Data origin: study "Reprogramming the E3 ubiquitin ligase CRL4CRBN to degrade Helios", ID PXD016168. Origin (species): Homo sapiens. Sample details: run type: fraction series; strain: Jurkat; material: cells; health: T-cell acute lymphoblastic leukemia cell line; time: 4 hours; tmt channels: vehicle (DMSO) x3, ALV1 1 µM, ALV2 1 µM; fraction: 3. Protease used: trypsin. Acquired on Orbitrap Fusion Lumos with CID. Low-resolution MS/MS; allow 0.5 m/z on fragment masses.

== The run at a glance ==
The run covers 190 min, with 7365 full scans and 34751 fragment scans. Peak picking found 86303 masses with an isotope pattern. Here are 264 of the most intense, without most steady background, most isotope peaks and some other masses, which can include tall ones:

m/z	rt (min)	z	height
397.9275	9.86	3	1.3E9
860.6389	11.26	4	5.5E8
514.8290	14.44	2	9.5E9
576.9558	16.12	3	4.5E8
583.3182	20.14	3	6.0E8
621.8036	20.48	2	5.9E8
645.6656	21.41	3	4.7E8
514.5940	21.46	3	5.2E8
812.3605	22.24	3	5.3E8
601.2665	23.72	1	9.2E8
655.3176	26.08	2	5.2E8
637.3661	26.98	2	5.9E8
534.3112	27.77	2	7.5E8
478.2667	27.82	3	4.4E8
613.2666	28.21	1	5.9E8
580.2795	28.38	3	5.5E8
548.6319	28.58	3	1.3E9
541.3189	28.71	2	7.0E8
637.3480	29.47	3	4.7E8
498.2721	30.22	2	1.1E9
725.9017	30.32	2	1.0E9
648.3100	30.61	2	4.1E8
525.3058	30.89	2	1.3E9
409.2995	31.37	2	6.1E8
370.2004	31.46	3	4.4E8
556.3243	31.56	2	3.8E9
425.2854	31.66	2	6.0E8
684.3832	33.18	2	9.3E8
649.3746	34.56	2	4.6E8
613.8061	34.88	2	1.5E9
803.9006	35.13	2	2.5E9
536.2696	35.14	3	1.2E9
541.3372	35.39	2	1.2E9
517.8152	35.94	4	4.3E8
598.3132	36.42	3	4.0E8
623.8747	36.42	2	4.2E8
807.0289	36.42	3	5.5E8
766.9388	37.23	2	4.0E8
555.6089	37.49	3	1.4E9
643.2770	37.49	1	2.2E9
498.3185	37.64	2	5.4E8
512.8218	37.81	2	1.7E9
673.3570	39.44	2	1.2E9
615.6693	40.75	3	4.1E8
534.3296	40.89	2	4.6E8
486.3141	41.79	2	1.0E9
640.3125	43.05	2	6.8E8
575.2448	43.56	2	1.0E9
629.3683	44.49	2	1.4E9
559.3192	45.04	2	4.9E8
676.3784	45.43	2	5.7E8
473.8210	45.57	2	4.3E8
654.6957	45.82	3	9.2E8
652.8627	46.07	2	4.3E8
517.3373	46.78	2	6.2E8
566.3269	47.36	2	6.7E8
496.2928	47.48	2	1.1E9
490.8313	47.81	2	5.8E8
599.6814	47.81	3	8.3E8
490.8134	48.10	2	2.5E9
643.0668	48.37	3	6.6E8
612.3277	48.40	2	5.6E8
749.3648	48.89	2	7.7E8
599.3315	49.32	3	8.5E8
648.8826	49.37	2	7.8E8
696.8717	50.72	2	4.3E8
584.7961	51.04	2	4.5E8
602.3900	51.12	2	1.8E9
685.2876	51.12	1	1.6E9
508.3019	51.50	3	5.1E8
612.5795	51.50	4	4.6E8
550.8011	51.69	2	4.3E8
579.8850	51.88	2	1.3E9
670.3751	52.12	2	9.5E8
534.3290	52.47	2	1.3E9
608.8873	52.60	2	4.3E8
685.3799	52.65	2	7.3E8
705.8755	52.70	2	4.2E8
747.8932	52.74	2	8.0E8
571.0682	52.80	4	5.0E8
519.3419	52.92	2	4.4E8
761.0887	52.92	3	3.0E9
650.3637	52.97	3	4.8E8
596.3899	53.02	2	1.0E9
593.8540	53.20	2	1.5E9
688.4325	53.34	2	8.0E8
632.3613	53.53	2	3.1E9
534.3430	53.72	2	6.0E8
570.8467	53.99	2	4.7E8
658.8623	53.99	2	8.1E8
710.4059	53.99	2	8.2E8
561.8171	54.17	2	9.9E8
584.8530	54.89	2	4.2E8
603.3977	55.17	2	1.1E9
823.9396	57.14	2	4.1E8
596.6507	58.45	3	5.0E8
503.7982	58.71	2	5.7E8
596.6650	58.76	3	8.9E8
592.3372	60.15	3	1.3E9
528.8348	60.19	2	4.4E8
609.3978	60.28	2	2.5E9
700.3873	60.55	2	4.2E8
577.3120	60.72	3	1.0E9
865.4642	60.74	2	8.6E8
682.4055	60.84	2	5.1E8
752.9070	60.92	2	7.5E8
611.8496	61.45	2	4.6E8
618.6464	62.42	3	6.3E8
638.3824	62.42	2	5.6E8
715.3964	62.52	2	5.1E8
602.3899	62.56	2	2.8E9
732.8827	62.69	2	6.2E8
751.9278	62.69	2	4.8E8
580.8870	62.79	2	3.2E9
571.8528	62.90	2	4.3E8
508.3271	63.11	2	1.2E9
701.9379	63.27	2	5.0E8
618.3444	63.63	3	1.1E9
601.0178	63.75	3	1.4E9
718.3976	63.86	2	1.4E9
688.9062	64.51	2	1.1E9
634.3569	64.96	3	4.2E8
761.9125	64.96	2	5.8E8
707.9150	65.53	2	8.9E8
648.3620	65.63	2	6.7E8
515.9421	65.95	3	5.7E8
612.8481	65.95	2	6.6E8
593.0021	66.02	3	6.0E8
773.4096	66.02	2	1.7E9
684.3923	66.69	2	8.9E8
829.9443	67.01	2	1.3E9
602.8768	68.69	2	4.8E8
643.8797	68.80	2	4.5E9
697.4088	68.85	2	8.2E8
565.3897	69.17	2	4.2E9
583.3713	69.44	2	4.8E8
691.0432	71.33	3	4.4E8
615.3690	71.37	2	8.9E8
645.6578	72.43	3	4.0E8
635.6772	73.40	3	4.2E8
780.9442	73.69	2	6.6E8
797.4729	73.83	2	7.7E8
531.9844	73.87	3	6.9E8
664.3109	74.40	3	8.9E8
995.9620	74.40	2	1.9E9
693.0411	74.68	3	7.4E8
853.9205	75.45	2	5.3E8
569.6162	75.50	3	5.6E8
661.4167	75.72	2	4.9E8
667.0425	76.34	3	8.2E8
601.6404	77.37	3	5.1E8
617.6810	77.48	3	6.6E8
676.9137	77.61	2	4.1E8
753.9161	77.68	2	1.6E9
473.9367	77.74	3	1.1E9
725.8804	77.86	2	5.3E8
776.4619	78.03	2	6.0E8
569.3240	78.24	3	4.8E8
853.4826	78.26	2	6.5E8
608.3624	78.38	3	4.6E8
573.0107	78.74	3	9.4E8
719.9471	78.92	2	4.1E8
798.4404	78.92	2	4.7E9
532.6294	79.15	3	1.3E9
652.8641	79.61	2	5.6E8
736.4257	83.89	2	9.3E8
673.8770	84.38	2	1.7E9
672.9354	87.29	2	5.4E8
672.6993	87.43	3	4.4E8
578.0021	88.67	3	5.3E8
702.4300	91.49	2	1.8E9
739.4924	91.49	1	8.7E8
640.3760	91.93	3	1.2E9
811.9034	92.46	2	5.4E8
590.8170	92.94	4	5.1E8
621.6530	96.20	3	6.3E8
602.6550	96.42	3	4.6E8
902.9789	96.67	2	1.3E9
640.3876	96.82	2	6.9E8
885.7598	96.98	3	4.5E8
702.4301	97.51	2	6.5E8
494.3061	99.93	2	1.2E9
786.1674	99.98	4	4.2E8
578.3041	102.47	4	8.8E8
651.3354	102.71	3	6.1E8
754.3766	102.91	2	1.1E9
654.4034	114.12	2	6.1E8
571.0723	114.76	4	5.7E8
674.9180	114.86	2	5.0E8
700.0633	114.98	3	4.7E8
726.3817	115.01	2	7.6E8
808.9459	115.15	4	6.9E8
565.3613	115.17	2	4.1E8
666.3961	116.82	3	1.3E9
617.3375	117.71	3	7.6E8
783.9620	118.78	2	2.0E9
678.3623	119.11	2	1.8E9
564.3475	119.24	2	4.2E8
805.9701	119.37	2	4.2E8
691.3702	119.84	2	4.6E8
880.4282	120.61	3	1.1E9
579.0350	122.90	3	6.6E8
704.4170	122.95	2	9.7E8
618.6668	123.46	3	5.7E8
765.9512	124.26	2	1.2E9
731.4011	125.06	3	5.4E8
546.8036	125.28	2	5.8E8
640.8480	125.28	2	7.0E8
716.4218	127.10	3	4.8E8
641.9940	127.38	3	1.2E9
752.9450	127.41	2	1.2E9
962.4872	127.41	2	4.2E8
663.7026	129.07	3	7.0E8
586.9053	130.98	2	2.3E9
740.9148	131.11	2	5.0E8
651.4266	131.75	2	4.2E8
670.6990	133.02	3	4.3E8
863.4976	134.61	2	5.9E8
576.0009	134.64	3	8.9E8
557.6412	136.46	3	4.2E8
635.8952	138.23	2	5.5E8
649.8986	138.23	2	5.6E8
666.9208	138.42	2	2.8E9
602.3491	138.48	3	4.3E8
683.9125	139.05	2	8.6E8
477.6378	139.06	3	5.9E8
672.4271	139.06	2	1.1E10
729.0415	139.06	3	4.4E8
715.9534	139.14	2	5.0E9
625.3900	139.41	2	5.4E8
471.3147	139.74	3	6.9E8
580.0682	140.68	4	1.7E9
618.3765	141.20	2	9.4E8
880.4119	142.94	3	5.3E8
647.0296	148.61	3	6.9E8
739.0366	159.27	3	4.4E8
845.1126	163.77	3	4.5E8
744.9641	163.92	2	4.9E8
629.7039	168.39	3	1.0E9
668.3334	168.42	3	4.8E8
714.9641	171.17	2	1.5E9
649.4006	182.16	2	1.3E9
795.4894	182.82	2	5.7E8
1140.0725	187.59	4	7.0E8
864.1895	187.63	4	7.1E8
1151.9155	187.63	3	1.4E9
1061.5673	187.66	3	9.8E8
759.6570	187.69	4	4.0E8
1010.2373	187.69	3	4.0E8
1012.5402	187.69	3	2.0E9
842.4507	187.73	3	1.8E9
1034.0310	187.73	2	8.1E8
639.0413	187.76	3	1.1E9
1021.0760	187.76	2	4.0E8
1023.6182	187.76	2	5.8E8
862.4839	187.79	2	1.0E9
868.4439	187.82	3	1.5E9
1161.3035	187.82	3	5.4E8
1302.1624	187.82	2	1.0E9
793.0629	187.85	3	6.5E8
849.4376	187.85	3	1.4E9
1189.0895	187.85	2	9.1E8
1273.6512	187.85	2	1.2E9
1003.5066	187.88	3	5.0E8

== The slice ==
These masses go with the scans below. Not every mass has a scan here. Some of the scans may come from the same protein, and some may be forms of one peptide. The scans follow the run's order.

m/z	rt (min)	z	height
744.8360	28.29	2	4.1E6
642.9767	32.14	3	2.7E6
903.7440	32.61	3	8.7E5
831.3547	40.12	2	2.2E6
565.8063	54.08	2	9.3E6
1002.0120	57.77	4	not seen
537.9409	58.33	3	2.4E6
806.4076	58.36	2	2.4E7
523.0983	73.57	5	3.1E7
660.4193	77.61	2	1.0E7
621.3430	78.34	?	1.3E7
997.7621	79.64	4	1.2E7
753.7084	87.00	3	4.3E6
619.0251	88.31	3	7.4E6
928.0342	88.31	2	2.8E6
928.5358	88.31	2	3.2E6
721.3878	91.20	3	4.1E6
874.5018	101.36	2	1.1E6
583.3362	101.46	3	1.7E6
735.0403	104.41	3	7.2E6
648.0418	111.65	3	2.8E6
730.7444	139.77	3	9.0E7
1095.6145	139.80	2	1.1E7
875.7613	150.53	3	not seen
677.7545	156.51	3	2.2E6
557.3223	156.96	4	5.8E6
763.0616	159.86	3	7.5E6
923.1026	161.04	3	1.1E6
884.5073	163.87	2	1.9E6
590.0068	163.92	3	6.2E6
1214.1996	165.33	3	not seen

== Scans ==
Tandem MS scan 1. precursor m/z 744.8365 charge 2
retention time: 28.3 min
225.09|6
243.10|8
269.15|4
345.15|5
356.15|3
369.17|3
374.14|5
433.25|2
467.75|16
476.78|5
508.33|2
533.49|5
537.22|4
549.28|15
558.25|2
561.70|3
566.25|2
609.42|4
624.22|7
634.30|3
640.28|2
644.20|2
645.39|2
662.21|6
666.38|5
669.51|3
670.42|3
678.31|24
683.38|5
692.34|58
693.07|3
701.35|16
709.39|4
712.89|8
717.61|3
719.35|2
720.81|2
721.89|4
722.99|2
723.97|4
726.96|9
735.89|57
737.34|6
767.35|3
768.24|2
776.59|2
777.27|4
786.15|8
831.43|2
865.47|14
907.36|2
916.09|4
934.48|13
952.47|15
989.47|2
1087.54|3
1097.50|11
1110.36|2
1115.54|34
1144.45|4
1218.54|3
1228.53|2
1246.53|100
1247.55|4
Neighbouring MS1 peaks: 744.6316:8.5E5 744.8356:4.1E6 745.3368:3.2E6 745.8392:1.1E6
Fragment annotation:
243.10,y2 +HS
374.14,y3 +M
537.22,y4 +Y
624.22,y5 +S
1144.45,y10
345.15,b1 +(+229.16)-D
508.33,b2 +Y
609.42,b3 +T
666.38,b4 +G
737.34,b5 +A
865.47,b6 +Q
952.47,b7 +S
1115.54,b8 +Y
1246.53,b9 +M
692.34,b10²⁺ +H
225.09,y2-H2O
356.15,y3-H2O
719.35,b5-H2O
934.48,b7-H2O
1097.50,b8-H2O
1228.53,b9-H2O
709.39,a5
1087.54,a8
1218.54,a9
735.89,parent-H2O²⁺
1247.55,b9 iso1
Leading candidate: (+229.16)-DYTGAQSYMHS, probability 99%

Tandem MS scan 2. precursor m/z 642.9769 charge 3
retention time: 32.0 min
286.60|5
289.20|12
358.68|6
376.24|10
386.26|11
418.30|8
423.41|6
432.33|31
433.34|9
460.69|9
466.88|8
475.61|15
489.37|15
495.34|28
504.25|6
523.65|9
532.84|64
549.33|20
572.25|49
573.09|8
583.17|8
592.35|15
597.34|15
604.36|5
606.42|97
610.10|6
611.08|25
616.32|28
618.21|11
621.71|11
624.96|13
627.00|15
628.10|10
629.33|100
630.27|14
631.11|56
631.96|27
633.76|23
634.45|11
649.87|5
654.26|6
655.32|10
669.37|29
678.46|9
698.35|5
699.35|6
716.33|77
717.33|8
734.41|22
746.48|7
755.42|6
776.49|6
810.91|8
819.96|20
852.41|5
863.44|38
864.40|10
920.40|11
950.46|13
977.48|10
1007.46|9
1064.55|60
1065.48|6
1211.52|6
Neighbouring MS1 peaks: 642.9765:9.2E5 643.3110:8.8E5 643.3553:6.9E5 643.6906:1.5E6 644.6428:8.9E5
Fragment annotation:
289.20,y2 +NR
418.30,y3 +E
572.25,y5 +PG
286.60,y5²⁺
629.33,y6 +G
716.33,y7 +S
358.68,y7²⁺
432.33,y8²⁺ +F
920.40,y9 +G
460.69,y9²⁺
977.48,y10 +G
489.37,y10²⁺
386.26,b2 +(+229.16)-GV
549.33,b3 +Y
734.41,b5 +GQ
950.46,b7 +ES
1007.46,b8 +G
504.25,b8²⁺
1211.52,b10 +GF
649.87,b11²⁺ +S
678.46,b12²⁺ +G
755.42,b14²⁺ +PG
819.96,b15²⁺ +E
698.35,y7-H2O
699.35,y7-NH3
495.34,b8-H2O²⁺
669.37,b12-H2O²⁺
746.48,b14-H2O²⁺
810.91,b15-H2O²⁺
532.84,y11²⁺ or b9²⁺
597.34,y12²⁺ or b10-H2O²⁺
606.42,b10²⁺ or b4
863.44,y8 or b6
1064.55,b9 or y11
573.09,y5 iso1
630.27,y6 iso1
717.33,y7 iso1
Leading candidate: (+229.16)-GVYGQESGGFSGPGENR, probability 99%

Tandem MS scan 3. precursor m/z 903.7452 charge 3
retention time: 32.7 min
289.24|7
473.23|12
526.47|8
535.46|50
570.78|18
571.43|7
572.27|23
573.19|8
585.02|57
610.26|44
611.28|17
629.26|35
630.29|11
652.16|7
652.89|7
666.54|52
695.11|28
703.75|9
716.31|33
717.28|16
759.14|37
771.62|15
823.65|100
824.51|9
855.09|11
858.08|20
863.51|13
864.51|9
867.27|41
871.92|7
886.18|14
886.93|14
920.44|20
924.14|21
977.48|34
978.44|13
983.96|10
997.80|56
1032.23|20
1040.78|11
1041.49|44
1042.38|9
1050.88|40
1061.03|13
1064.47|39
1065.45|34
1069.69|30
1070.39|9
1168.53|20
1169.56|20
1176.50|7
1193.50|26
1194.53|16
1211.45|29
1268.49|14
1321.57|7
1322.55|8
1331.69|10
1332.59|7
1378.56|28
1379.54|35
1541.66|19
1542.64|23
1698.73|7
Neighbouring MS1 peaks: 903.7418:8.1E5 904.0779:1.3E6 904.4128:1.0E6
Relative to scan 2, this peptide measures about 782.30 Da heavier. The peaks in common include that scan's y2, y5, y6, y7, y9 and y10. Shifted by that mass, divided by the ion's charge: scan 2's b2 to 1168.53 (b9 here), b3 to 1331.69 (b10 here), b11²⁺ to 1040.78 (b18²⁺ here), b12²⁺ to 1069.69 (b19²⁺ here), b15²⁺ to 1211.45 (b22²⁺ here).
Fragment annotation:
289.24,y2 +NR
572.27,y5 +PGE
629.26,y6 +G
716.31,y7 +S
863.51,y8 +F
920.44,y9 +G
977.48,y10 +G
1064.47,y11 +S
1193.50,y12 +E
1321.57,y13 +Q
1378.56,y14 +G
1541.66,y15 +Y
771.62,y15²⁺
1050.88,y21²⁺
473.23,b2 +(+229.16)-QD
610.26,b3 +H
535.46,b8²⁺
1168.53,b9 +V
585.02,b9²⁺
1331.69,b10 +Y
666.54,b10²⁺
695.11,b11²⁺ +G
759.14,b12²⁺ +Q
823.65,b13²⁺ +E
867.27,b14²⁺ +S
924.14,b16²⁺ +GG
997.80,b17²⁺ +F
1040.78,b18²⁺ +S
1069.69,b19²⁺ +G
1211.45,b22²⁺ +PGE
1268.49,b23²⁺ +N
652.16,y13-H2O²⁺
858.08,b14-H2O²⁺
573.19,y5 iso1
630.29,y6 iso1
717.28,y7 iso1
864.51,y8 iso1
978.44,y10 iso1
1194.53,y12 iso1
1332.59,b10 iso1
1542.64,y15 iso1
Leading candidate: (+229.16)-QDHPSSMGVYGQESGGFSGPGENR, probability 98%

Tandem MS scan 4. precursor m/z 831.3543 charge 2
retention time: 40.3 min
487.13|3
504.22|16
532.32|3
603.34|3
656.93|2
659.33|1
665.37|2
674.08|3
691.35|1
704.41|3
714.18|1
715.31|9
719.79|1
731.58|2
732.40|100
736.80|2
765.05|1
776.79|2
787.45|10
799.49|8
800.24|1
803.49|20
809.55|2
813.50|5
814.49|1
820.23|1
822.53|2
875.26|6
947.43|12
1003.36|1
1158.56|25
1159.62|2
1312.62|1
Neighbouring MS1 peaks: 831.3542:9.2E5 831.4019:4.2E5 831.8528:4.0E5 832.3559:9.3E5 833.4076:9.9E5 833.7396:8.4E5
Fragment annotation:
504.22,y5
715.31,y7 +PN
875.26,y8 +C(+57.02)
787.45,b5
947.43,b6 +C(+57.02)
1158.56,b8 +PN
1312.62,b10 +PG
487.13,y5-NH3
1159.62,b8 iso1
Leading candidate: (+229.16)-AGDWQC(+57.02)PNPGC(+57.02)GN, probability 90%

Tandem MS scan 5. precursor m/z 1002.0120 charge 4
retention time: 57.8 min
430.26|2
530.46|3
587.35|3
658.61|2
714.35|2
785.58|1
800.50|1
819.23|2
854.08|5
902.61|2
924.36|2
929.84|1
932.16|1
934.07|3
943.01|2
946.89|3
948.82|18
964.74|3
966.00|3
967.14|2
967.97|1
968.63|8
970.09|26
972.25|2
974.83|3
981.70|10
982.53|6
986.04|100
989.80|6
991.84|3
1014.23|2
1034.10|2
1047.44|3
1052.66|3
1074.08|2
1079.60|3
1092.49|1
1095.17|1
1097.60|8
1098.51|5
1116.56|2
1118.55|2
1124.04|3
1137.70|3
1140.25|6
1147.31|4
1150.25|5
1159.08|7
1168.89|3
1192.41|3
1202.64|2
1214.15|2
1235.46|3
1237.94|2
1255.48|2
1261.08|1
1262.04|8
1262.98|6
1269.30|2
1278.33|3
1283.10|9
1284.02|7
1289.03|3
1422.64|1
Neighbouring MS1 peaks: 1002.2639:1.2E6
Fragment annotation:
530.46,y3 +PGK(+229.16)
587.35,y4 +G
968.63,y9
1097.60,y10 +E
989.80,y18²⁺
1147.31,y21²⁺ +AED
430.26,b2 +(+229.16)-AE
714.35,b6
970.09,b27³⁺
1079.60,y10-H2O
1098.51,y10 iso1
Leading candidate: (+229.16)-AEAAAAAM(+15.99)ATPARPGEAEDAAERPLQDEPAAAAGPGK(+229.16) via the M+1 peak, probability 98%

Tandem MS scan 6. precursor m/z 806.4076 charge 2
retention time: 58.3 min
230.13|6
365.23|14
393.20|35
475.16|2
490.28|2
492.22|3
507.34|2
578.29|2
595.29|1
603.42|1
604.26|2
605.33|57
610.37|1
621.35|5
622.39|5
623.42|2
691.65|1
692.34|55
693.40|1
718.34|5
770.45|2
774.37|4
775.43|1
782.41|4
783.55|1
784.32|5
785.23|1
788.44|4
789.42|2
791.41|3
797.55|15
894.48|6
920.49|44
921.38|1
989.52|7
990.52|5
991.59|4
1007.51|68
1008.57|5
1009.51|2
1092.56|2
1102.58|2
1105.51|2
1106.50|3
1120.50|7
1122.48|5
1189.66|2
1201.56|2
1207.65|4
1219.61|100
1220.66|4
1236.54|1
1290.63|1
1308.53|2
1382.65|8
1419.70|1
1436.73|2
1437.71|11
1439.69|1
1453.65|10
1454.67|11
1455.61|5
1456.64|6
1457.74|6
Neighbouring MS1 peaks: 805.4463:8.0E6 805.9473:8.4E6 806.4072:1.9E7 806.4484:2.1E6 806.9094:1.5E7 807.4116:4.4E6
Fragment annotation:
492.22,y4
692.34,y6 +SI
894.48,y8 +SD
1007.51,y9 +I
1122.48,y10 +D
1219.61,y11 +P
393.20,b1 +(+229.16)-Y
490.28,b2 +P
718.34,b4 +DI
920.49,b6 +SD
1120.50,b8 +SI
1207.65,b9 +S
1437.71,b11 +TE
475.16,y4-NH3
1105.51,y10-NH3
1201.56,y11-H2O
788.44,b5-NH3
1102.58,b8-H2O
1290.63,b10-H2O
1419.70,b11-H2O
365.23,a1
605.33,y5 or b3
797.55,parent-H2O²⁺
693.40,y6 iso1
921.38,b6 iso1
1008.57,y9 iso1
1220.66,y11 iso1
Leading candidate: (+229.16)-YPDISDSISTER, probability 99%

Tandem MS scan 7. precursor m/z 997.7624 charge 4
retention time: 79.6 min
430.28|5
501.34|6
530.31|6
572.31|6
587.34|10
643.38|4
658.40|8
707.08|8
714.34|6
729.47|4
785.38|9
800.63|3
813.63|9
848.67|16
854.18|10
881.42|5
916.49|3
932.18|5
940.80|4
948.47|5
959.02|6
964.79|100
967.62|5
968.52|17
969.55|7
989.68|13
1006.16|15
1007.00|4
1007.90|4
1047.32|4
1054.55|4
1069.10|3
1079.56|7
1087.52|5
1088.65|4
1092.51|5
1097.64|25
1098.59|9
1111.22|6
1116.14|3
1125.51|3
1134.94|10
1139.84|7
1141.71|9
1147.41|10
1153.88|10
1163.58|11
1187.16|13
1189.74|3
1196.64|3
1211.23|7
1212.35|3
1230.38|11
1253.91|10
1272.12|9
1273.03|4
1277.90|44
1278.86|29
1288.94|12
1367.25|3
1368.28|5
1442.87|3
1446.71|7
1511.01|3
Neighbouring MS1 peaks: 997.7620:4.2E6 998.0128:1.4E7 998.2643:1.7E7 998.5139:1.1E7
Fragment annotation:
530.31,y3 +PGK(+229.16)
587.34,y4 +G
658.40,y5 +A
729.47,y6 +A
968.52,y9 +PAA
1097.64,y10 +E
854.18,y15²⁺
989.68,y18²⁺ +AAE
1147.41,y21²⁺ +AED
1288.94,y24²⁺ +PGE
1163.58,y34³⁺
1187.16,y35³⁺ +A
430.28,b2 +(+229.16)-AE
501.34,b3 +A
572.31,b4 +A
643.38,b5 +A
714.34,b6 +A
785.38,b7 +A
916.49,b8 +M
707.08,b13²⁺
848.67,b16²⁺ +PGE
948.47,b18²⁺ +AE
1006.16,b19²⁺ +D
1141.71,b22²⁺ +AAE
813.63,b23³⁺ +R
964.79,b27³⁺
1153.88,b34³⁺
1079.56,y10-H2O
1098.59,y10 iso1
Leading candidate: (+229.16)-AEAAAAAMATPARPGEAEDAAERPLQDEPAAAAGPGK(+229.16), probability 99%

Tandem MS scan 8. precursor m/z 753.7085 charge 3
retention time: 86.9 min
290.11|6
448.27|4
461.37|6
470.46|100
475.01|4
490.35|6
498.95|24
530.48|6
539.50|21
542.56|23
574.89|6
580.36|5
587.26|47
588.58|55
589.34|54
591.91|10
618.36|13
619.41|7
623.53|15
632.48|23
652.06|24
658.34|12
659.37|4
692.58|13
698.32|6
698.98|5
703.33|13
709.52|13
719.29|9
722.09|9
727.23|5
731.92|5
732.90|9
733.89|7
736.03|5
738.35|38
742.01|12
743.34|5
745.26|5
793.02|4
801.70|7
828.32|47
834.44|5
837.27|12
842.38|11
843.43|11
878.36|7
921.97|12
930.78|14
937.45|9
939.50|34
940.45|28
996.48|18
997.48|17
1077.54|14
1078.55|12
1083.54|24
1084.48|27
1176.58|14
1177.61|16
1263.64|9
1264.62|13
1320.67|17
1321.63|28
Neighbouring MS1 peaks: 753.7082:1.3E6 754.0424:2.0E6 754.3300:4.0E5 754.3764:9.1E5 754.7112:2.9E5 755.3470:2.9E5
Fragment annotation:
290.11,y2 +DR
587.26,y5 +PAE
658.34,y6 +A
745.26,y7 +S
842.38,y8 +P
939.50,y9 +P
470.46,y9²⁺
996.48,y10 +G
498.95,y10²⁺
1083.54,y11 +S
542.56,y11²⁺
591.91,y12²⁺ +V
448.27,b2 +(+229.16)-AF
618.36,b4 +GL
719.29,b5 +T
834.44,b6 +D
1077.54,b8 +DQ
539.50,b8²⁺
1176.58,b9 +V
1263.64,b10 +S
632.48,b10²⁺
1320.67,b11 +G
709.52,b12²⁺ +P
801.70,b14²⁺ +PS
837.27,b15²⁺ +A
623.53,b10-H2O²⁺
652.06,b11-H2O²⁺
659.37,y6 iso1
Leading candidate: (+229.16)-AFGLTDDQVSGPPSAPAEDR, probability 99%

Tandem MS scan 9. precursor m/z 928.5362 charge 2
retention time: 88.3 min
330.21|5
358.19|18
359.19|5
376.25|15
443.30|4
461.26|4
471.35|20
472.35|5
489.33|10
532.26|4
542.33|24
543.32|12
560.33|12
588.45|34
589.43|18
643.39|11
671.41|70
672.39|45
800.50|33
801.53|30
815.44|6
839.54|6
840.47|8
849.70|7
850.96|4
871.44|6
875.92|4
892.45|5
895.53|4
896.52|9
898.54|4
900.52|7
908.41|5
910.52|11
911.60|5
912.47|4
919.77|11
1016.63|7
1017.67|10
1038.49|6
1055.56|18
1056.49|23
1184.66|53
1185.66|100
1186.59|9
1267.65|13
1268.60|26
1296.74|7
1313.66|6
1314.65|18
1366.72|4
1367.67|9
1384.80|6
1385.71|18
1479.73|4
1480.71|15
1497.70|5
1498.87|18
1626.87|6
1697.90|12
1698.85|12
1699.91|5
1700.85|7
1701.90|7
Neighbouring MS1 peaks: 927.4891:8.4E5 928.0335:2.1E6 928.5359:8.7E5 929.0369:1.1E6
Fragment annotation:
376.25,y1 +K(+229.16)
489.33,y2 +L
588.45,y3 +V
800.50,y5 +PD
1016.63,y7 +SE
1184.66,y9 +PA
1313.66,y10 +E
1384.80,y11 +A
1497.70,y12 +L
358.19,b1 +(+229.16)-Q
471.35,b2 +L
542.33,b3 +A
671.41,b4 +E
839.54,b6 +PA
1055.56,b8 +SE
1267.65,b10 +PD
1296.74,y10-NH3
1367.67,y11-NH3
1480.71,y12-NH3
908.41,b7-H2O
1038.49,b8-NH3
330.21,a1
443.30,a2
643.39,a4
898.54,a7
919.77,parent-NH3²⁺
589.43,y3 iso1
Leading candidate: (+229.16)-QLAEPASEPDVLK(+229.16) via the M+1 peak, probability 99%

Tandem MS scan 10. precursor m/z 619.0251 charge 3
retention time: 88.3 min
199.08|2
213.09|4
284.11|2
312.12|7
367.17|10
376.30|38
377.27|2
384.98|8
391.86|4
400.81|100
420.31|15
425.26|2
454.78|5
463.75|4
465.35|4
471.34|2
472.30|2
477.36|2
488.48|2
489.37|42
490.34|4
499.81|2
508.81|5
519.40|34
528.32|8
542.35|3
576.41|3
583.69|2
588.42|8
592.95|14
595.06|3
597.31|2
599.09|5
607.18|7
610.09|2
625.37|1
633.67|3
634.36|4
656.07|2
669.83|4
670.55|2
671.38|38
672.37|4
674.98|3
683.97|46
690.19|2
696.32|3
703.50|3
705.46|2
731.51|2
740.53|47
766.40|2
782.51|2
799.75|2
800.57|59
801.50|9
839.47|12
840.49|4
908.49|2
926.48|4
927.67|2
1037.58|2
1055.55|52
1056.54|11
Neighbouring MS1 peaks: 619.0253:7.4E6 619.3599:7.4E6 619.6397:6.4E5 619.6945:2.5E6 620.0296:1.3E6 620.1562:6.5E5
Fragment annotation:
376.30,y1 +K(+229.16)
489.37,y2 +L
588.42,y3 +V
703.50,y4 +D
800.57,y5 +P
400.81,y5²⁺
465.35,y6²⁺ +E
508.81,y7²⁺ +S
592.95,y9²⁺ +PA
542.35,b3 +(+229.16)-QLA
671.38,b4 +E
384.98,b5²⁺ +P
839.47,b6 +A
420.31,b6²⁺
926.48,b7 +S
463.75,b7²⁺
1055.55,b8 +E
528.32,b8²⁺
634.36,b10²⁺ +PD
683.97,b11²⁺ +V
740.53,b12²⁺ +L
454.78,b7-H2O²⁺
519.40,b8-H2O²⁺
674.98,b11-H2O²⁺
731.51,b12-H2O²⁺
377.27,y1 iso1
490.34,y2 iso1
672.37,b4 iso1
801.50,y5 iso1
840.49,b6 iso1
927.67,b7 iso1
1056.54,b8 iso1
Leading candidate: (+229.16)-QLAEPASEPDVLK(+229.16), probability 99%

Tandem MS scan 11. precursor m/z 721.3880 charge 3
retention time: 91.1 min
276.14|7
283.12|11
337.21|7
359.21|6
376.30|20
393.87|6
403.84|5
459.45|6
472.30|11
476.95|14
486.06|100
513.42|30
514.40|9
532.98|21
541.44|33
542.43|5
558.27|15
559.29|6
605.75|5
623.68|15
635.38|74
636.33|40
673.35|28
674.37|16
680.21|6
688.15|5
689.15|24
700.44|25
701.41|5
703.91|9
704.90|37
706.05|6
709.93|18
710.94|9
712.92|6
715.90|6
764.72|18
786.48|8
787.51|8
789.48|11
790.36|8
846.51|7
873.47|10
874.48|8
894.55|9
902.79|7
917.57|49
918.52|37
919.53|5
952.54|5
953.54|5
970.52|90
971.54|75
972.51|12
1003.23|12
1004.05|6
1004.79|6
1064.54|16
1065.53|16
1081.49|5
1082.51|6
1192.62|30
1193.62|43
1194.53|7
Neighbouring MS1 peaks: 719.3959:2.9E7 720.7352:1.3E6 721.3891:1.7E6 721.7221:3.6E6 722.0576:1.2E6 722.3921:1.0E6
Fragment annotation:
376.30,y1 +K(+229.16)
513.42,y2 +H
673.35,y3 +C(+57.02)
337.21,y3²⁺
786.48,y4 +L
393.87,y4²⁺
873.47,y5 +S
970.52,y6 +P
486.06,y6²⁺
623.68,y8²⁺ +FQ
715.90,y10²⁺ +GQ
764.72,y11²⁺ +P
472.30,b2 +(+229.16)-EI
635.38,b3 +Y
789.48,b5 +PG
917.57,b6 +Q
1064.54,b7 +F
532.98,b7²⁺
1192.62,b8 +Q
689.15,b10²⁺ +PS
952.54,y6-H2O
953.54,y6-NH3
514.40,y2 iso1
636.33,b3 iso1
674.37,y3 iso1
918.52,b6 iso1
Leading candidate: (+229.16)-EIYPGQFQPSLC(+57.02)HK(+229.16), probability 99%

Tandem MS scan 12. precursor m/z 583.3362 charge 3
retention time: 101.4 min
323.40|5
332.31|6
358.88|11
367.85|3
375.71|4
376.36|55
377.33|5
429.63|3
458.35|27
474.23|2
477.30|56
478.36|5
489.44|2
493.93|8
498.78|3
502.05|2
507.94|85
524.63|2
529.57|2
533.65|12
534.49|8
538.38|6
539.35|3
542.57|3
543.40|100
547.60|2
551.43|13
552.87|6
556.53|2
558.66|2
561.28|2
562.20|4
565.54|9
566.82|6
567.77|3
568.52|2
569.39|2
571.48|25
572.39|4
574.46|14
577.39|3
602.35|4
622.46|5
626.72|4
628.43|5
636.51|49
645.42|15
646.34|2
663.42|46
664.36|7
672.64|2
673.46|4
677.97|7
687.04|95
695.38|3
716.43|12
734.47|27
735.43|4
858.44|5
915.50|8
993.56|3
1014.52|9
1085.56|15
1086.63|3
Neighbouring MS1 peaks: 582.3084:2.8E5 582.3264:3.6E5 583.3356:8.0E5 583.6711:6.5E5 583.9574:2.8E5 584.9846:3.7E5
Fragment annotation:
376.36,y1 +K(+229.16)
477.30,y2 +T
663.42,y3 +W
734.47,y4 +A
538.38,y8²⁺
602.35,b3 +(+229.16)-C(+57.02)VI
673.46,b4 +A
858.44,b6 +GQ
915.50,b7 +G
458.35,b7²⁺
1014.52,b8 +V
507.94,b8²⁺
1085.56,b9 +A
543.40,b9²⁺
636.51,b10²⁺ +W
687.04,b11²⁺ +T
716.43,y4-H2O
645.42,y3-H2O or a4
377.33,y1 iso1
478.36,y2 iso1
664.36,y3 iso1
735.43,y4 iso1
1086.63,b9 iso1
Leading candidate: (+229.16)-C(+57.02)VIAGQGVAWTK(+229.16), probability 99%

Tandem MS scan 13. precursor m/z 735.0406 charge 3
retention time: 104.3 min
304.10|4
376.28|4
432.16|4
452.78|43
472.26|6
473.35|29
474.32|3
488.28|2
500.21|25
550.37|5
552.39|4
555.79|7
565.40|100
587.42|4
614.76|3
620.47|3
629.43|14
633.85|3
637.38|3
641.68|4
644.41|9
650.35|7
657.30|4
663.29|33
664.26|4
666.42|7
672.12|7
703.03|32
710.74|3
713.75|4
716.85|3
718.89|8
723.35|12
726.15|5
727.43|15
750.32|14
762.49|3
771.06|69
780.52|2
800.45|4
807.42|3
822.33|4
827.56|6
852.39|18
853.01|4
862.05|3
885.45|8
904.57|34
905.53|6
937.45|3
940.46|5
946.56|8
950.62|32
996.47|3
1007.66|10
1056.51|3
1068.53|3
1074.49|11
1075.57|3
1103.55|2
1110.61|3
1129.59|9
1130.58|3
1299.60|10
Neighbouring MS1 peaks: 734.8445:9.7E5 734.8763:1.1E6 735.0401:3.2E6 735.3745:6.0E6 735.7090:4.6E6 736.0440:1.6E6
Fragment annotation:
376.28,y1 +K(+229.16)
473.35,y2 +P
587.42,y3 +N
644.41,y4 +G
807.42,y5 +Y
904.57,y6 +P
452.78,y6²⁺
488.28,y7²⁺ +A
1129.59,y9 +PG
565.40,y9²⁺
629.43,y10²⁺ +Q
727.43,y12²⁺ +PV
771.06,y13²⁺ +S
852.39,y14²⁺ +Y
950.62,y16²⁺ +PV
1007.66,y17²⁺ +N
304.10,b2 +(+42.01)-M(+15.99)N
500.21,b4 +PV
663.29,b5 +Y
750.32,b6 +S
946.56,b8 +PV
1074.49,b9 +Q
614.76,b11²⁺ +PG
1299.60,b12 +A
650.35,b12²⁺
780.52,b14²⁺ +PY
1056.51,b9-H2O
472.26,a4
474.32,y2 iso1
664.26,b5 iso1
1075.57,b9 iso1
1130.58,y9 iso1
Leading candidate: (+42.01)-M(+15.99)NPVYSPVQPGAPYGNPK(+229.16), probability 99%

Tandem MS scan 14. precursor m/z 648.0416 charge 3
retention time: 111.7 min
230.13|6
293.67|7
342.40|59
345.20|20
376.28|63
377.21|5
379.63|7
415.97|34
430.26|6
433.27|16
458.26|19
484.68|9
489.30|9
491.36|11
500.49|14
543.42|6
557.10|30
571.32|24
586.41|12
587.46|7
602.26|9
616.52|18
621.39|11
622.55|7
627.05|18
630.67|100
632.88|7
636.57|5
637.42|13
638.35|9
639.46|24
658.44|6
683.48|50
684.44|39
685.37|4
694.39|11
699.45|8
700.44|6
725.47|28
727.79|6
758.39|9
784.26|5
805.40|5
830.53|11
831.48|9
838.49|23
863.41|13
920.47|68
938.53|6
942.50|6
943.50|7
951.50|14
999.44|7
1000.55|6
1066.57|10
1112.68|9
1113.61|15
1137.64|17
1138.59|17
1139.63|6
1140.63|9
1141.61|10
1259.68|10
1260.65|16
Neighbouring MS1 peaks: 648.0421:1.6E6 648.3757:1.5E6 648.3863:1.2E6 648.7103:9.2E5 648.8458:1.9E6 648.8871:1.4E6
Fragment annotation:
376.28,y1 +K(+229.16)
489.30,y2 +L
586.41,y3 +P
293.67,y3²⁺
683.48,y4 +P
342.40,y4²⁺
830.53,y5 +M(+15.99)
415.97,y5²⁺
943.50,y6 +I
699.45,b4
942.50,b6 +DQ
999.44,b7 +G
500.49,b7²⁺
1112.68,b8 +I
557.10,b8²⁺
1259.68,b9 +M(+15.99)
630.67,b9²⁺
491.36,b7-H2O²⁺
621.39,b9-H2O²⁺
377.21,y1 iso1
Leading candidate: (+229.16)-EQLVDQGIM(+15.99)PPLK(+229.16), probability 99%

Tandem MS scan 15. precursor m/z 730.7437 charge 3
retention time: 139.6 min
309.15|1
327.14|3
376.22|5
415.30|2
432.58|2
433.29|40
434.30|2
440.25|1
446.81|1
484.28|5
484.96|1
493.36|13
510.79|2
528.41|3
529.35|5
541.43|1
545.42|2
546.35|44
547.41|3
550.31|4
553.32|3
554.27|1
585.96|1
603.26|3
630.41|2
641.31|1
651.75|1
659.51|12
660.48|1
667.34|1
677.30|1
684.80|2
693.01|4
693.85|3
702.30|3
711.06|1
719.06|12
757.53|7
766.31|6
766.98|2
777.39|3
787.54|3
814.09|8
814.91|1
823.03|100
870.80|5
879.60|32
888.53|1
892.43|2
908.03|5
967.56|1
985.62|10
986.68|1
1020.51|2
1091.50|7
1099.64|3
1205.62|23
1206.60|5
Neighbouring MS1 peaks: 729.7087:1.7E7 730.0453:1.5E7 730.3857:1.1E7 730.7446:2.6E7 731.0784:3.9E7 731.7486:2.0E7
Fragment annotation:
376.22,y1 +K(+229.16)
433.29,y2 +G
546.35,y3 +L
659.51,y4 +I
787.54,y5 +Q
985.62,y7 +PT
493.36,y7²⁺
1099.64,y8 +N
550.31,y8²⁺
630.41,b4
777.39,b5 +F
892.43,b6 +D
1020.51,b7 +Q
1091.50,b8 +A
1205.62,b9 +N
603.26,b9²⁺
702.30,b11²⁺ +PT
766.31,b12²⁺ +Q
823.03,b13²⁺ +I
879.60,b14²⁺ +L
528.41,y3-H2O
757.53,b12-H2O²⁺
814.09,b13-H2O²⁺
434.30,y2 iso1
547.41,y3 iso1
660.48,y4 iso1
986.68,y7 iso1
1206.60,b9 iso1
Leading candidate: (+229.16)-EAVTFDQANPTQILGK(+229.16), probability 99%

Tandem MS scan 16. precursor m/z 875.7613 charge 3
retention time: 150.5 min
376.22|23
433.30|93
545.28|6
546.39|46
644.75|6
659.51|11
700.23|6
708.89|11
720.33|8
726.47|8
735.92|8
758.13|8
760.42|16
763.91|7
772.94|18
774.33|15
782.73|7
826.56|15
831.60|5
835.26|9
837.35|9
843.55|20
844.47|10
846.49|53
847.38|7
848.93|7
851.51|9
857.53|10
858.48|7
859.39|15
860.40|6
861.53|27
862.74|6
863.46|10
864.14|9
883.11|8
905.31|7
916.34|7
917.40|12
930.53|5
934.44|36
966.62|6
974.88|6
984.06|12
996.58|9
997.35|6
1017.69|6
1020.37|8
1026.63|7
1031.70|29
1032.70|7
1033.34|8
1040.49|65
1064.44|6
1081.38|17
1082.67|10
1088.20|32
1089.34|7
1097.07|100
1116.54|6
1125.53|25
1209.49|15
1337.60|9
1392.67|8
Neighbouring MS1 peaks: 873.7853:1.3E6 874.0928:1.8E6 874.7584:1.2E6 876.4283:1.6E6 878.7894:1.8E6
Fragment annotation:
376.22,y1 +K(+229.16)
433.30,y2 +G
546.39,y3 +L
659.51,y4 +L
861.53,y6 +SD
1031.70,y8 +GI
644.75,y10²⁺ +EQ
708.89,y11²⁺ +Q
772.94,y12²⁺ +Q
846.49,y13²⁺ +F
720.33,b6
835.26,b7 +D
934.44,b8 +V
1081.38,b9 +F
1209.49,b10 +Q
1337.60,b11 +Q
826.56,b14²⁺ +EQG
883.11,b15²⁺ +I
984.06,b17²⁺ +SD
1040.49,b18²⁺ +L
1097.07,b19²⁺ +L
1125.53,b20²⁺ +G
843.55,y6-H2O
763.91,y12-H2O²⁺
916.34,b8-H2O
1064.44,b9-NH3
974.88,b17-H2O²⁺
1088.20,b19-H2O²⁺
1116.54,b20-H2O²⁺
917.40,b16-H2O²⁺ or b8-NH3
1032.70,y8 iso1
Leading candidate: TC(+57.02)QENSDVFQQEQGISDLLGK(+229.16), probability 99%

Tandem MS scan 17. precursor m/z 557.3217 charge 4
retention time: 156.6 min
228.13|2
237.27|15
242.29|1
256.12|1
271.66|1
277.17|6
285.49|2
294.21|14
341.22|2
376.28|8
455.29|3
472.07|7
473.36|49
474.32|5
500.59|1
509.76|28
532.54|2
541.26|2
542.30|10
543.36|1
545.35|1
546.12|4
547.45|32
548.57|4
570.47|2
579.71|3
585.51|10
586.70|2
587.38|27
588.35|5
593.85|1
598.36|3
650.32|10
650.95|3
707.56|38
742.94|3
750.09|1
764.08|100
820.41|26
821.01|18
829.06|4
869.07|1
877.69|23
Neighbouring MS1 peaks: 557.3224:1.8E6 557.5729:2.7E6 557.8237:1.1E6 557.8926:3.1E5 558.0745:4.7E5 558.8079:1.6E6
Fragment annotation:
376.28,y1 +K(+229.16)
473.36,y2 +P
237.27,y2²⁺
587.38,y3 +N
294.21,y3²⁺
650.32,b10²⁺
707.56,b11²⁺ +N
764.08,b12²⁺ +L
820.41,b13²⁺ +L
877.69,b14²⁺ +N
455.29,y2-H2O
570.47,y3-NH3
474.32,y2 iso1
588.35,y3 iso1
Leading candidate: (+229.16)-EGAQFSSHLINLLNPK(+229.16), probability 90%

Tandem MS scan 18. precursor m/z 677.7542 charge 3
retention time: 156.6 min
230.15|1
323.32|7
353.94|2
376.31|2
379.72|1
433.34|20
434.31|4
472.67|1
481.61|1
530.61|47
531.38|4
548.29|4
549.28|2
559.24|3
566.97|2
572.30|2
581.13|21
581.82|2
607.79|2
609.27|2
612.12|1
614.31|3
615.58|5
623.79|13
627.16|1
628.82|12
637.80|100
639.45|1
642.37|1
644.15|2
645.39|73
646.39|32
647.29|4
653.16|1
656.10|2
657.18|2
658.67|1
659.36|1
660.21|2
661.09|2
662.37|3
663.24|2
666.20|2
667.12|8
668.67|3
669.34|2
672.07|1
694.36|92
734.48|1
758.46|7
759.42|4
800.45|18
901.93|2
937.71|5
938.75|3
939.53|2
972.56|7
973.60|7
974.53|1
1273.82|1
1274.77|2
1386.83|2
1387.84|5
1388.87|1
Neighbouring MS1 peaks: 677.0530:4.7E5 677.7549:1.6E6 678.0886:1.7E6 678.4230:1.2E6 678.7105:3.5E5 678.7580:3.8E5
Fragment annotation:
376.31,y1 +K(+229.16)
433.34,y2 +G
548.29,y3 +D
645.39,y4 +P
323.32,y4²⁺
758.46,y5 +I
972.56,y7 +TL
530.61,b5²⁺
581.13,b6²⁺ +T
1273.82,b7 +L
637.80,b7²⁺
1386.83,b8 +I
694.36,b8²⁺
800.45,b10²⁺ +PD
628.82,b7-H2O²⁺ or b7-NH3²⁺
434.31,y2 iso1
549.28,y3 iso1
646.39,y4 iso1
759.42,y5 iso1
Leading candidate: (+229.16)-K(+229.16)FPLDTLIPDGK(+229.16), probability 99%

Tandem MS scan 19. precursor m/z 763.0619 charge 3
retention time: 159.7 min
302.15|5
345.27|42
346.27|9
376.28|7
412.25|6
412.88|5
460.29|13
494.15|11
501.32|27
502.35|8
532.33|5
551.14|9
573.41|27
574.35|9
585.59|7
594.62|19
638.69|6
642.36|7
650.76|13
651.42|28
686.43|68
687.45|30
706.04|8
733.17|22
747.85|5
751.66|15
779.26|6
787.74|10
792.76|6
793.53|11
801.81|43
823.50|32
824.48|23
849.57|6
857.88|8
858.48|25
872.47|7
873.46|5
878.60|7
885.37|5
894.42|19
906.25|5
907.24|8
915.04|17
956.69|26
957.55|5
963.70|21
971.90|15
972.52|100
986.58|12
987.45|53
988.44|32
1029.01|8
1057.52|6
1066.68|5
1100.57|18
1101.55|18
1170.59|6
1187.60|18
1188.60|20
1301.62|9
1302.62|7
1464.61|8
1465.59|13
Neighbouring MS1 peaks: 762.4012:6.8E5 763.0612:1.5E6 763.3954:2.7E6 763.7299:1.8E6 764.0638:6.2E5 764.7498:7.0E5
Fragment annotation:
345.27,y3 +LGR
460.29,y4 +D
573.41,y5 +L
686.43,y6 +L
823.50,y7 +H
412.25,y7²⁺
986.58,y8 +Y
650.76,y11²⁺ +LSN
894.42,y15²⁺
501.32,b3 +(+229.16)-GVD
872.47,b6 +GQW
987.45,b7 +D
1301.62,b10 +LSN
1464.61,b11 +Y
733.17,b11²⁺
857.88,b13²⁺ +HL
971.90,b15²⁺ +LD
1029.01,b16²⁺ +L
1057.52,b17²⁺ +G
594.62,y10²⁺ or b9²⁺
801.81,y13²⁺ or b12²⁺
1100.57,y9 or b8
1187.60,y10 or b9
502.35,b3 iso1
574.35,y5 iso1
687.45,y6 iso1
873.46,b6 iso1
988.44,b7 iso1
1302.62,b10 iso1
Leading candidate: (+229.16)-GVDGQWDLSNYHLLDLGR, probability 99%

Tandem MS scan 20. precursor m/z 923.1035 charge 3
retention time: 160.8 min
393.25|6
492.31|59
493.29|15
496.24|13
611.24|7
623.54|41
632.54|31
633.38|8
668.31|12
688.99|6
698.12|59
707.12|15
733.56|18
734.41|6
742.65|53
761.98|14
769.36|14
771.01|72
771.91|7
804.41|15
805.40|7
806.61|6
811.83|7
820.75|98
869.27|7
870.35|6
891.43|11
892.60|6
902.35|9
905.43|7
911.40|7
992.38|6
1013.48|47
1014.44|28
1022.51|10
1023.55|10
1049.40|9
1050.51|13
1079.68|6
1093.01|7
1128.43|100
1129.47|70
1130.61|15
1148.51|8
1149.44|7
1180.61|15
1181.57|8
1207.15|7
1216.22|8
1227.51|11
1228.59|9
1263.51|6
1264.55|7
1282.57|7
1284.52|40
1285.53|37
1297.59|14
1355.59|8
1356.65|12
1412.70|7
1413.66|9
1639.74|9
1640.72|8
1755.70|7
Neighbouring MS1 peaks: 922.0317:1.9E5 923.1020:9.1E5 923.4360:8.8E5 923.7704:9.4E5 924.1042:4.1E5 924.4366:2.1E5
Fragment annotation:
496.24,y4
611.24,y5 +N(+0.98)
668.31,y6 +G
769.36,y7 +T
1013.48,y9 +PF
1128.43,y10 +D
1227.51,y11 +V
1284.52,y12 +G
1355.59,y13 +A
393.25,b1 +(+229.16)-Y
492.31,b2 +V
804.41,b6
891.43,b7 +S
1022.51,b8 +M
1079.68,b9 +G
1180.61,b10 +T
1412.70,b12 +TM
707.12,b12²⁺
742.65,b13²⁺ +A
771.01,b14²⁺ +G
1639.74,b15 +V
820.75,b15²⁺
1050.51,b19²⁺
1297.59,b24²⁺
698.12,b12-H2O²⁺
761.98,b14-H2O²⁺
733.56,b13-H2O²⁺ or b5
493.29,b2 iso1
805.40,b6 iso1
892.60,b7 iso1
1014.44,y9 iso1
1129.47,y10 iso1
1181.57,b10 iso1
1228.59,y11 iso1
1285.53,y12 iso1
1640.72,b15 iso1
Leading candidate: (+229.16)-YVPGSASMGTTMAGVDPFTGN(+0.98)SAYR, probability 98%

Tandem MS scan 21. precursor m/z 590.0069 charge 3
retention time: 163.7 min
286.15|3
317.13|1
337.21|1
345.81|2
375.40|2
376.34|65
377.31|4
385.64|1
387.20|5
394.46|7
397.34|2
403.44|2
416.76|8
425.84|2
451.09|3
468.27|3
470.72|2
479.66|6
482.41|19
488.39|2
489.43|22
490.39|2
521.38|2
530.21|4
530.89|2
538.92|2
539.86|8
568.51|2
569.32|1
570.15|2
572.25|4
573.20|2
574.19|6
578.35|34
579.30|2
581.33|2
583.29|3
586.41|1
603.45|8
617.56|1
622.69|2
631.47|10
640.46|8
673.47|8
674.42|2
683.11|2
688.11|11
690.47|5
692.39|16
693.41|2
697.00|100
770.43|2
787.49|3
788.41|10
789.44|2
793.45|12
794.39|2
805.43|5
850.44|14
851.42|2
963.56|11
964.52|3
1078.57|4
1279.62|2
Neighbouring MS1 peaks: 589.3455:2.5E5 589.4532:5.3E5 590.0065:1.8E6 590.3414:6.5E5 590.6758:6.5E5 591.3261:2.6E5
Fragment annotation:
376.34,y1 +K(+229.16)
489.43,y2 +L
603.45,y3 +N
690.47,y4 +S
345.81,y4²⁺
805.43,y5 +D
488.39,y7²⁺ +GL
692.39,b3 +(+229.16)-YWI
793.45,b4 +T
850.44,b5 +G
963.56,b6 +L
482.41,b6²⁺
1078.57,b7 +D
539.86,b7²⁺
583.29,b8²⁺ +S
1279.62,b9 +N
640.46,b9²⁺
697.00,b10²⁺ +L
673.47,y4-NH3
787.49,y5-H2O
788.41,y5-NH3
416.76,b5-H2O²⁺
631.47,b9-H2O²⁺
688.11,b10-H2O²⁺ or y10²⁺
377.31,y1 iso1
490.39,y2 iso1
693.41,b3 iso1
789.44,y5-NH3 iso1
794.39,b4 iso1
851.42,b5 iso1
964.52,b6 iso1
Leading candidate: (+229.16)-YWITGLDSNLK(+229.16), probability 99%

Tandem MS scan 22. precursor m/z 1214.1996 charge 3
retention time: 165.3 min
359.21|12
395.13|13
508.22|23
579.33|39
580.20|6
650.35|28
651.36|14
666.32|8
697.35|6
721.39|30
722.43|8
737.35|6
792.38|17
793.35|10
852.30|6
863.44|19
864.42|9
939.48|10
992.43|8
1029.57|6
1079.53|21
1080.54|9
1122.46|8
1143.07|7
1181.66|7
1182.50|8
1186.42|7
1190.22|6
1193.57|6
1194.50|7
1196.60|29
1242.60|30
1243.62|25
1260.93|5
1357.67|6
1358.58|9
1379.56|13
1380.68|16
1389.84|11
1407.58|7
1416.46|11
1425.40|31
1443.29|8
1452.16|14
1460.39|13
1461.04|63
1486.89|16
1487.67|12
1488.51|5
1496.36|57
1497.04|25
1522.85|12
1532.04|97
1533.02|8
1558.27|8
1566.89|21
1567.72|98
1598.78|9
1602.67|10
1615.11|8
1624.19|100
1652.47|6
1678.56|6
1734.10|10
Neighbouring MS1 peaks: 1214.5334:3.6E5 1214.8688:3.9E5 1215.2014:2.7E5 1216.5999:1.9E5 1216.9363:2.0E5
Fragment annotation:
395.13,y3 +GYR
508.22,y4 +I
579.33,y5 +A
650.35,y6 +A
721.39,y7 +A
792.38,y8 +A
863.44,y9 +A
992.43,y10 +E
1379.56,y13 +EEE
359.21,b1 +(+229.16)-E
666.32,b4 +PPL
737.35,b5 +A
852.30,b6 +D
1079.53,b8 +NL
1242.60,b9 +Y
1357.67,b10 +D
1260.93,b20²⁺
1389.84,b22²⁺ +EE
1425.40,b23²⁺ +A
1461.04,b24²⁺ +A
1496.36,b25²⁺ +A
1532.04,b26²⁺ +A
1624.19,b28²⁺ +AI
1652.47,b29²⁺ +G
1734.10,b30²⁺ +Y
1029.57,b16-H2O²⁺
1122.46,b18-H2O²⁺
1380.68,b22-H2O²⁺
1522.85,b26-H2O²⁺
1558.27,b27-H2O²⁺
580.20,y5 iso1
651.36,y6 iso1
722.43,y7 iso1
793.35,y8 iso1
864.42,y9 iso1
1080.54,b8 iso1
1243.62,b9 iso1
Leading candidate: (+229.16)-EPPLADNLYDEDDDDEGEEEEEAAAAAIGYR, probability 99%

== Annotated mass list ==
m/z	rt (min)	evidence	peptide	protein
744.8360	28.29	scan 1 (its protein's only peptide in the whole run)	(+229.16)-DYTGAQSYMHS	MPZL1 (rests on one peptide)
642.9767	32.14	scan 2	(+229.16)-GVYGQESGGFSGPGENR	EWSR1
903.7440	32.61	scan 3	(+229.16)-QDHPSSMGVYGQESGGFSGPGENR	EWSR1
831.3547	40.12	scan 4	(+229.16)-AGDWQC(+57.02)PNPGC(+57.02)GN	EWSR1
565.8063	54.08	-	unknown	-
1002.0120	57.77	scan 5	(+229.16)-AEAAAAAM(+15.99)ATPARPGEAEDAAERPLQDEPAAAAGPGK(+229.16) via the M+1 peak	ZCCHC3
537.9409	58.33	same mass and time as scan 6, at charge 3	(+229.16)-YPDISDSISTER	MGA
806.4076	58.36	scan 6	(+229.16)-YPDISDSISTER	MGA
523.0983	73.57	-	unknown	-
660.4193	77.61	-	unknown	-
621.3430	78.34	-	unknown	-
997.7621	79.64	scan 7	(+229.16)-AEAAAAAMATPARPGEAEDAAERPLQDEPAAAAGPGK(+229.16)	ZCCHC3
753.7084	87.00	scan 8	(+229.16)-AFGLTDDQVSGPPSAPAEDR	TFG
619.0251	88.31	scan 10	(+229.16)-QLAEPASEPDVLK(+229.16)	MGA
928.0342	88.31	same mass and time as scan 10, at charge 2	(+229.16)-QLAEPASEPDVLK(+229.16)	MGA
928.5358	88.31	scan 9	(+229.16)-QLAEPASEPDVLK(+229.16) via the M+1 peak	MGA
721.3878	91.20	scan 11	(+229.16)-EIYPGQFQPSLC(+57.02)HK(+229.16)	SIRT1
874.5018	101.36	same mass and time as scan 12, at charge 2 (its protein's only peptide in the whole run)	(+229.16)-C(+57.02)VIAGQGVAWTK(+229.16)	CR2 (rests on one peptide)
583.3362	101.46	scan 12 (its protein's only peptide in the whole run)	(+229.16)-C(+57.02)VIAGQGVAWTK(+229.16)	CR2 (rests on one peptide)
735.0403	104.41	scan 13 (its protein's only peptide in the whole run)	(+42.01)-M(+15.99)NPVYSPVQPGAPYGNPK(+229.16)	FAM168A (rests on one peptide)
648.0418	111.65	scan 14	(+229.16)-EQLVDQGIM(+15.99)PPLK(+229.16)	MRTFB
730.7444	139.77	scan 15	(+229.16)-EAVTFDQANPTQILGK(+229.16)	PLAA
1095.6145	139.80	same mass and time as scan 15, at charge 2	(+229.16)-EAVTFDQANPTQILGK(+229.16)	PLAA
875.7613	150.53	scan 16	TC(+57.02)QENSDVFQQEQGISDLLGK(+229.16)	MGA
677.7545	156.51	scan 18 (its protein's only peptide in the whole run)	(+229.16)-K(+229.16)FPLDTLIPDGK(+229.16)	FLT1 (rests on one peptide)
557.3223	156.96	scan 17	(+229.16)-EGAQFSSHLINLLNPK(+229.16)	PLAA
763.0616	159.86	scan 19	(+229.16)-GVDGQWDLSNYHLLDLGR	SPAG9
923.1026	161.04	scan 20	(+229.16)-YVPGSASMGTTMAGVDPFTGN(+0.98)SAYR	PLAA
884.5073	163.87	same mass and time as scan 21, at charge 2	(+229.16)-YWITGLDSNLK(+229.16)	MGA
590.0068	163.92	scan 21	(+229.16)-YWITGLDSNLK(+229.16)	MGA
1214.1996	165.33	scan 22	(+229.16)-EPPLADNLYDEDDDDEGEEEEEAAAAAIGYR	SIRT1

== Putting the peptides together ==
- Scans 2, 3 and 4: 3 peptides of RNA-binding protein EWS (EWSR1, Q01844). These scans cover residues 269-292 and 519-531 of its 656 residues.
- Scans 6, 9, 10, 16 and 21: 4 peptides of MAX gene-associated protein (MGA, Q8IWI9). These scans cover residues 110-120, 553-564, 2207-2227 and 2915-2927 of its 3065 residues.
- Scans 11 and 22: 2 peptides of NAD-dependent protein deacetylase sirtuin-1 (SIRT1, Q96EB6). These scans cover residues 113-143 and 315-328 of its 747 residues.
- Scans 15, 17 and 20: 3 peptides of Phospholipase A-2-activating protein (PLAA, Q9Y263). These scans cover residues 500-524, 539-554 and 635-650 of its 795 residues.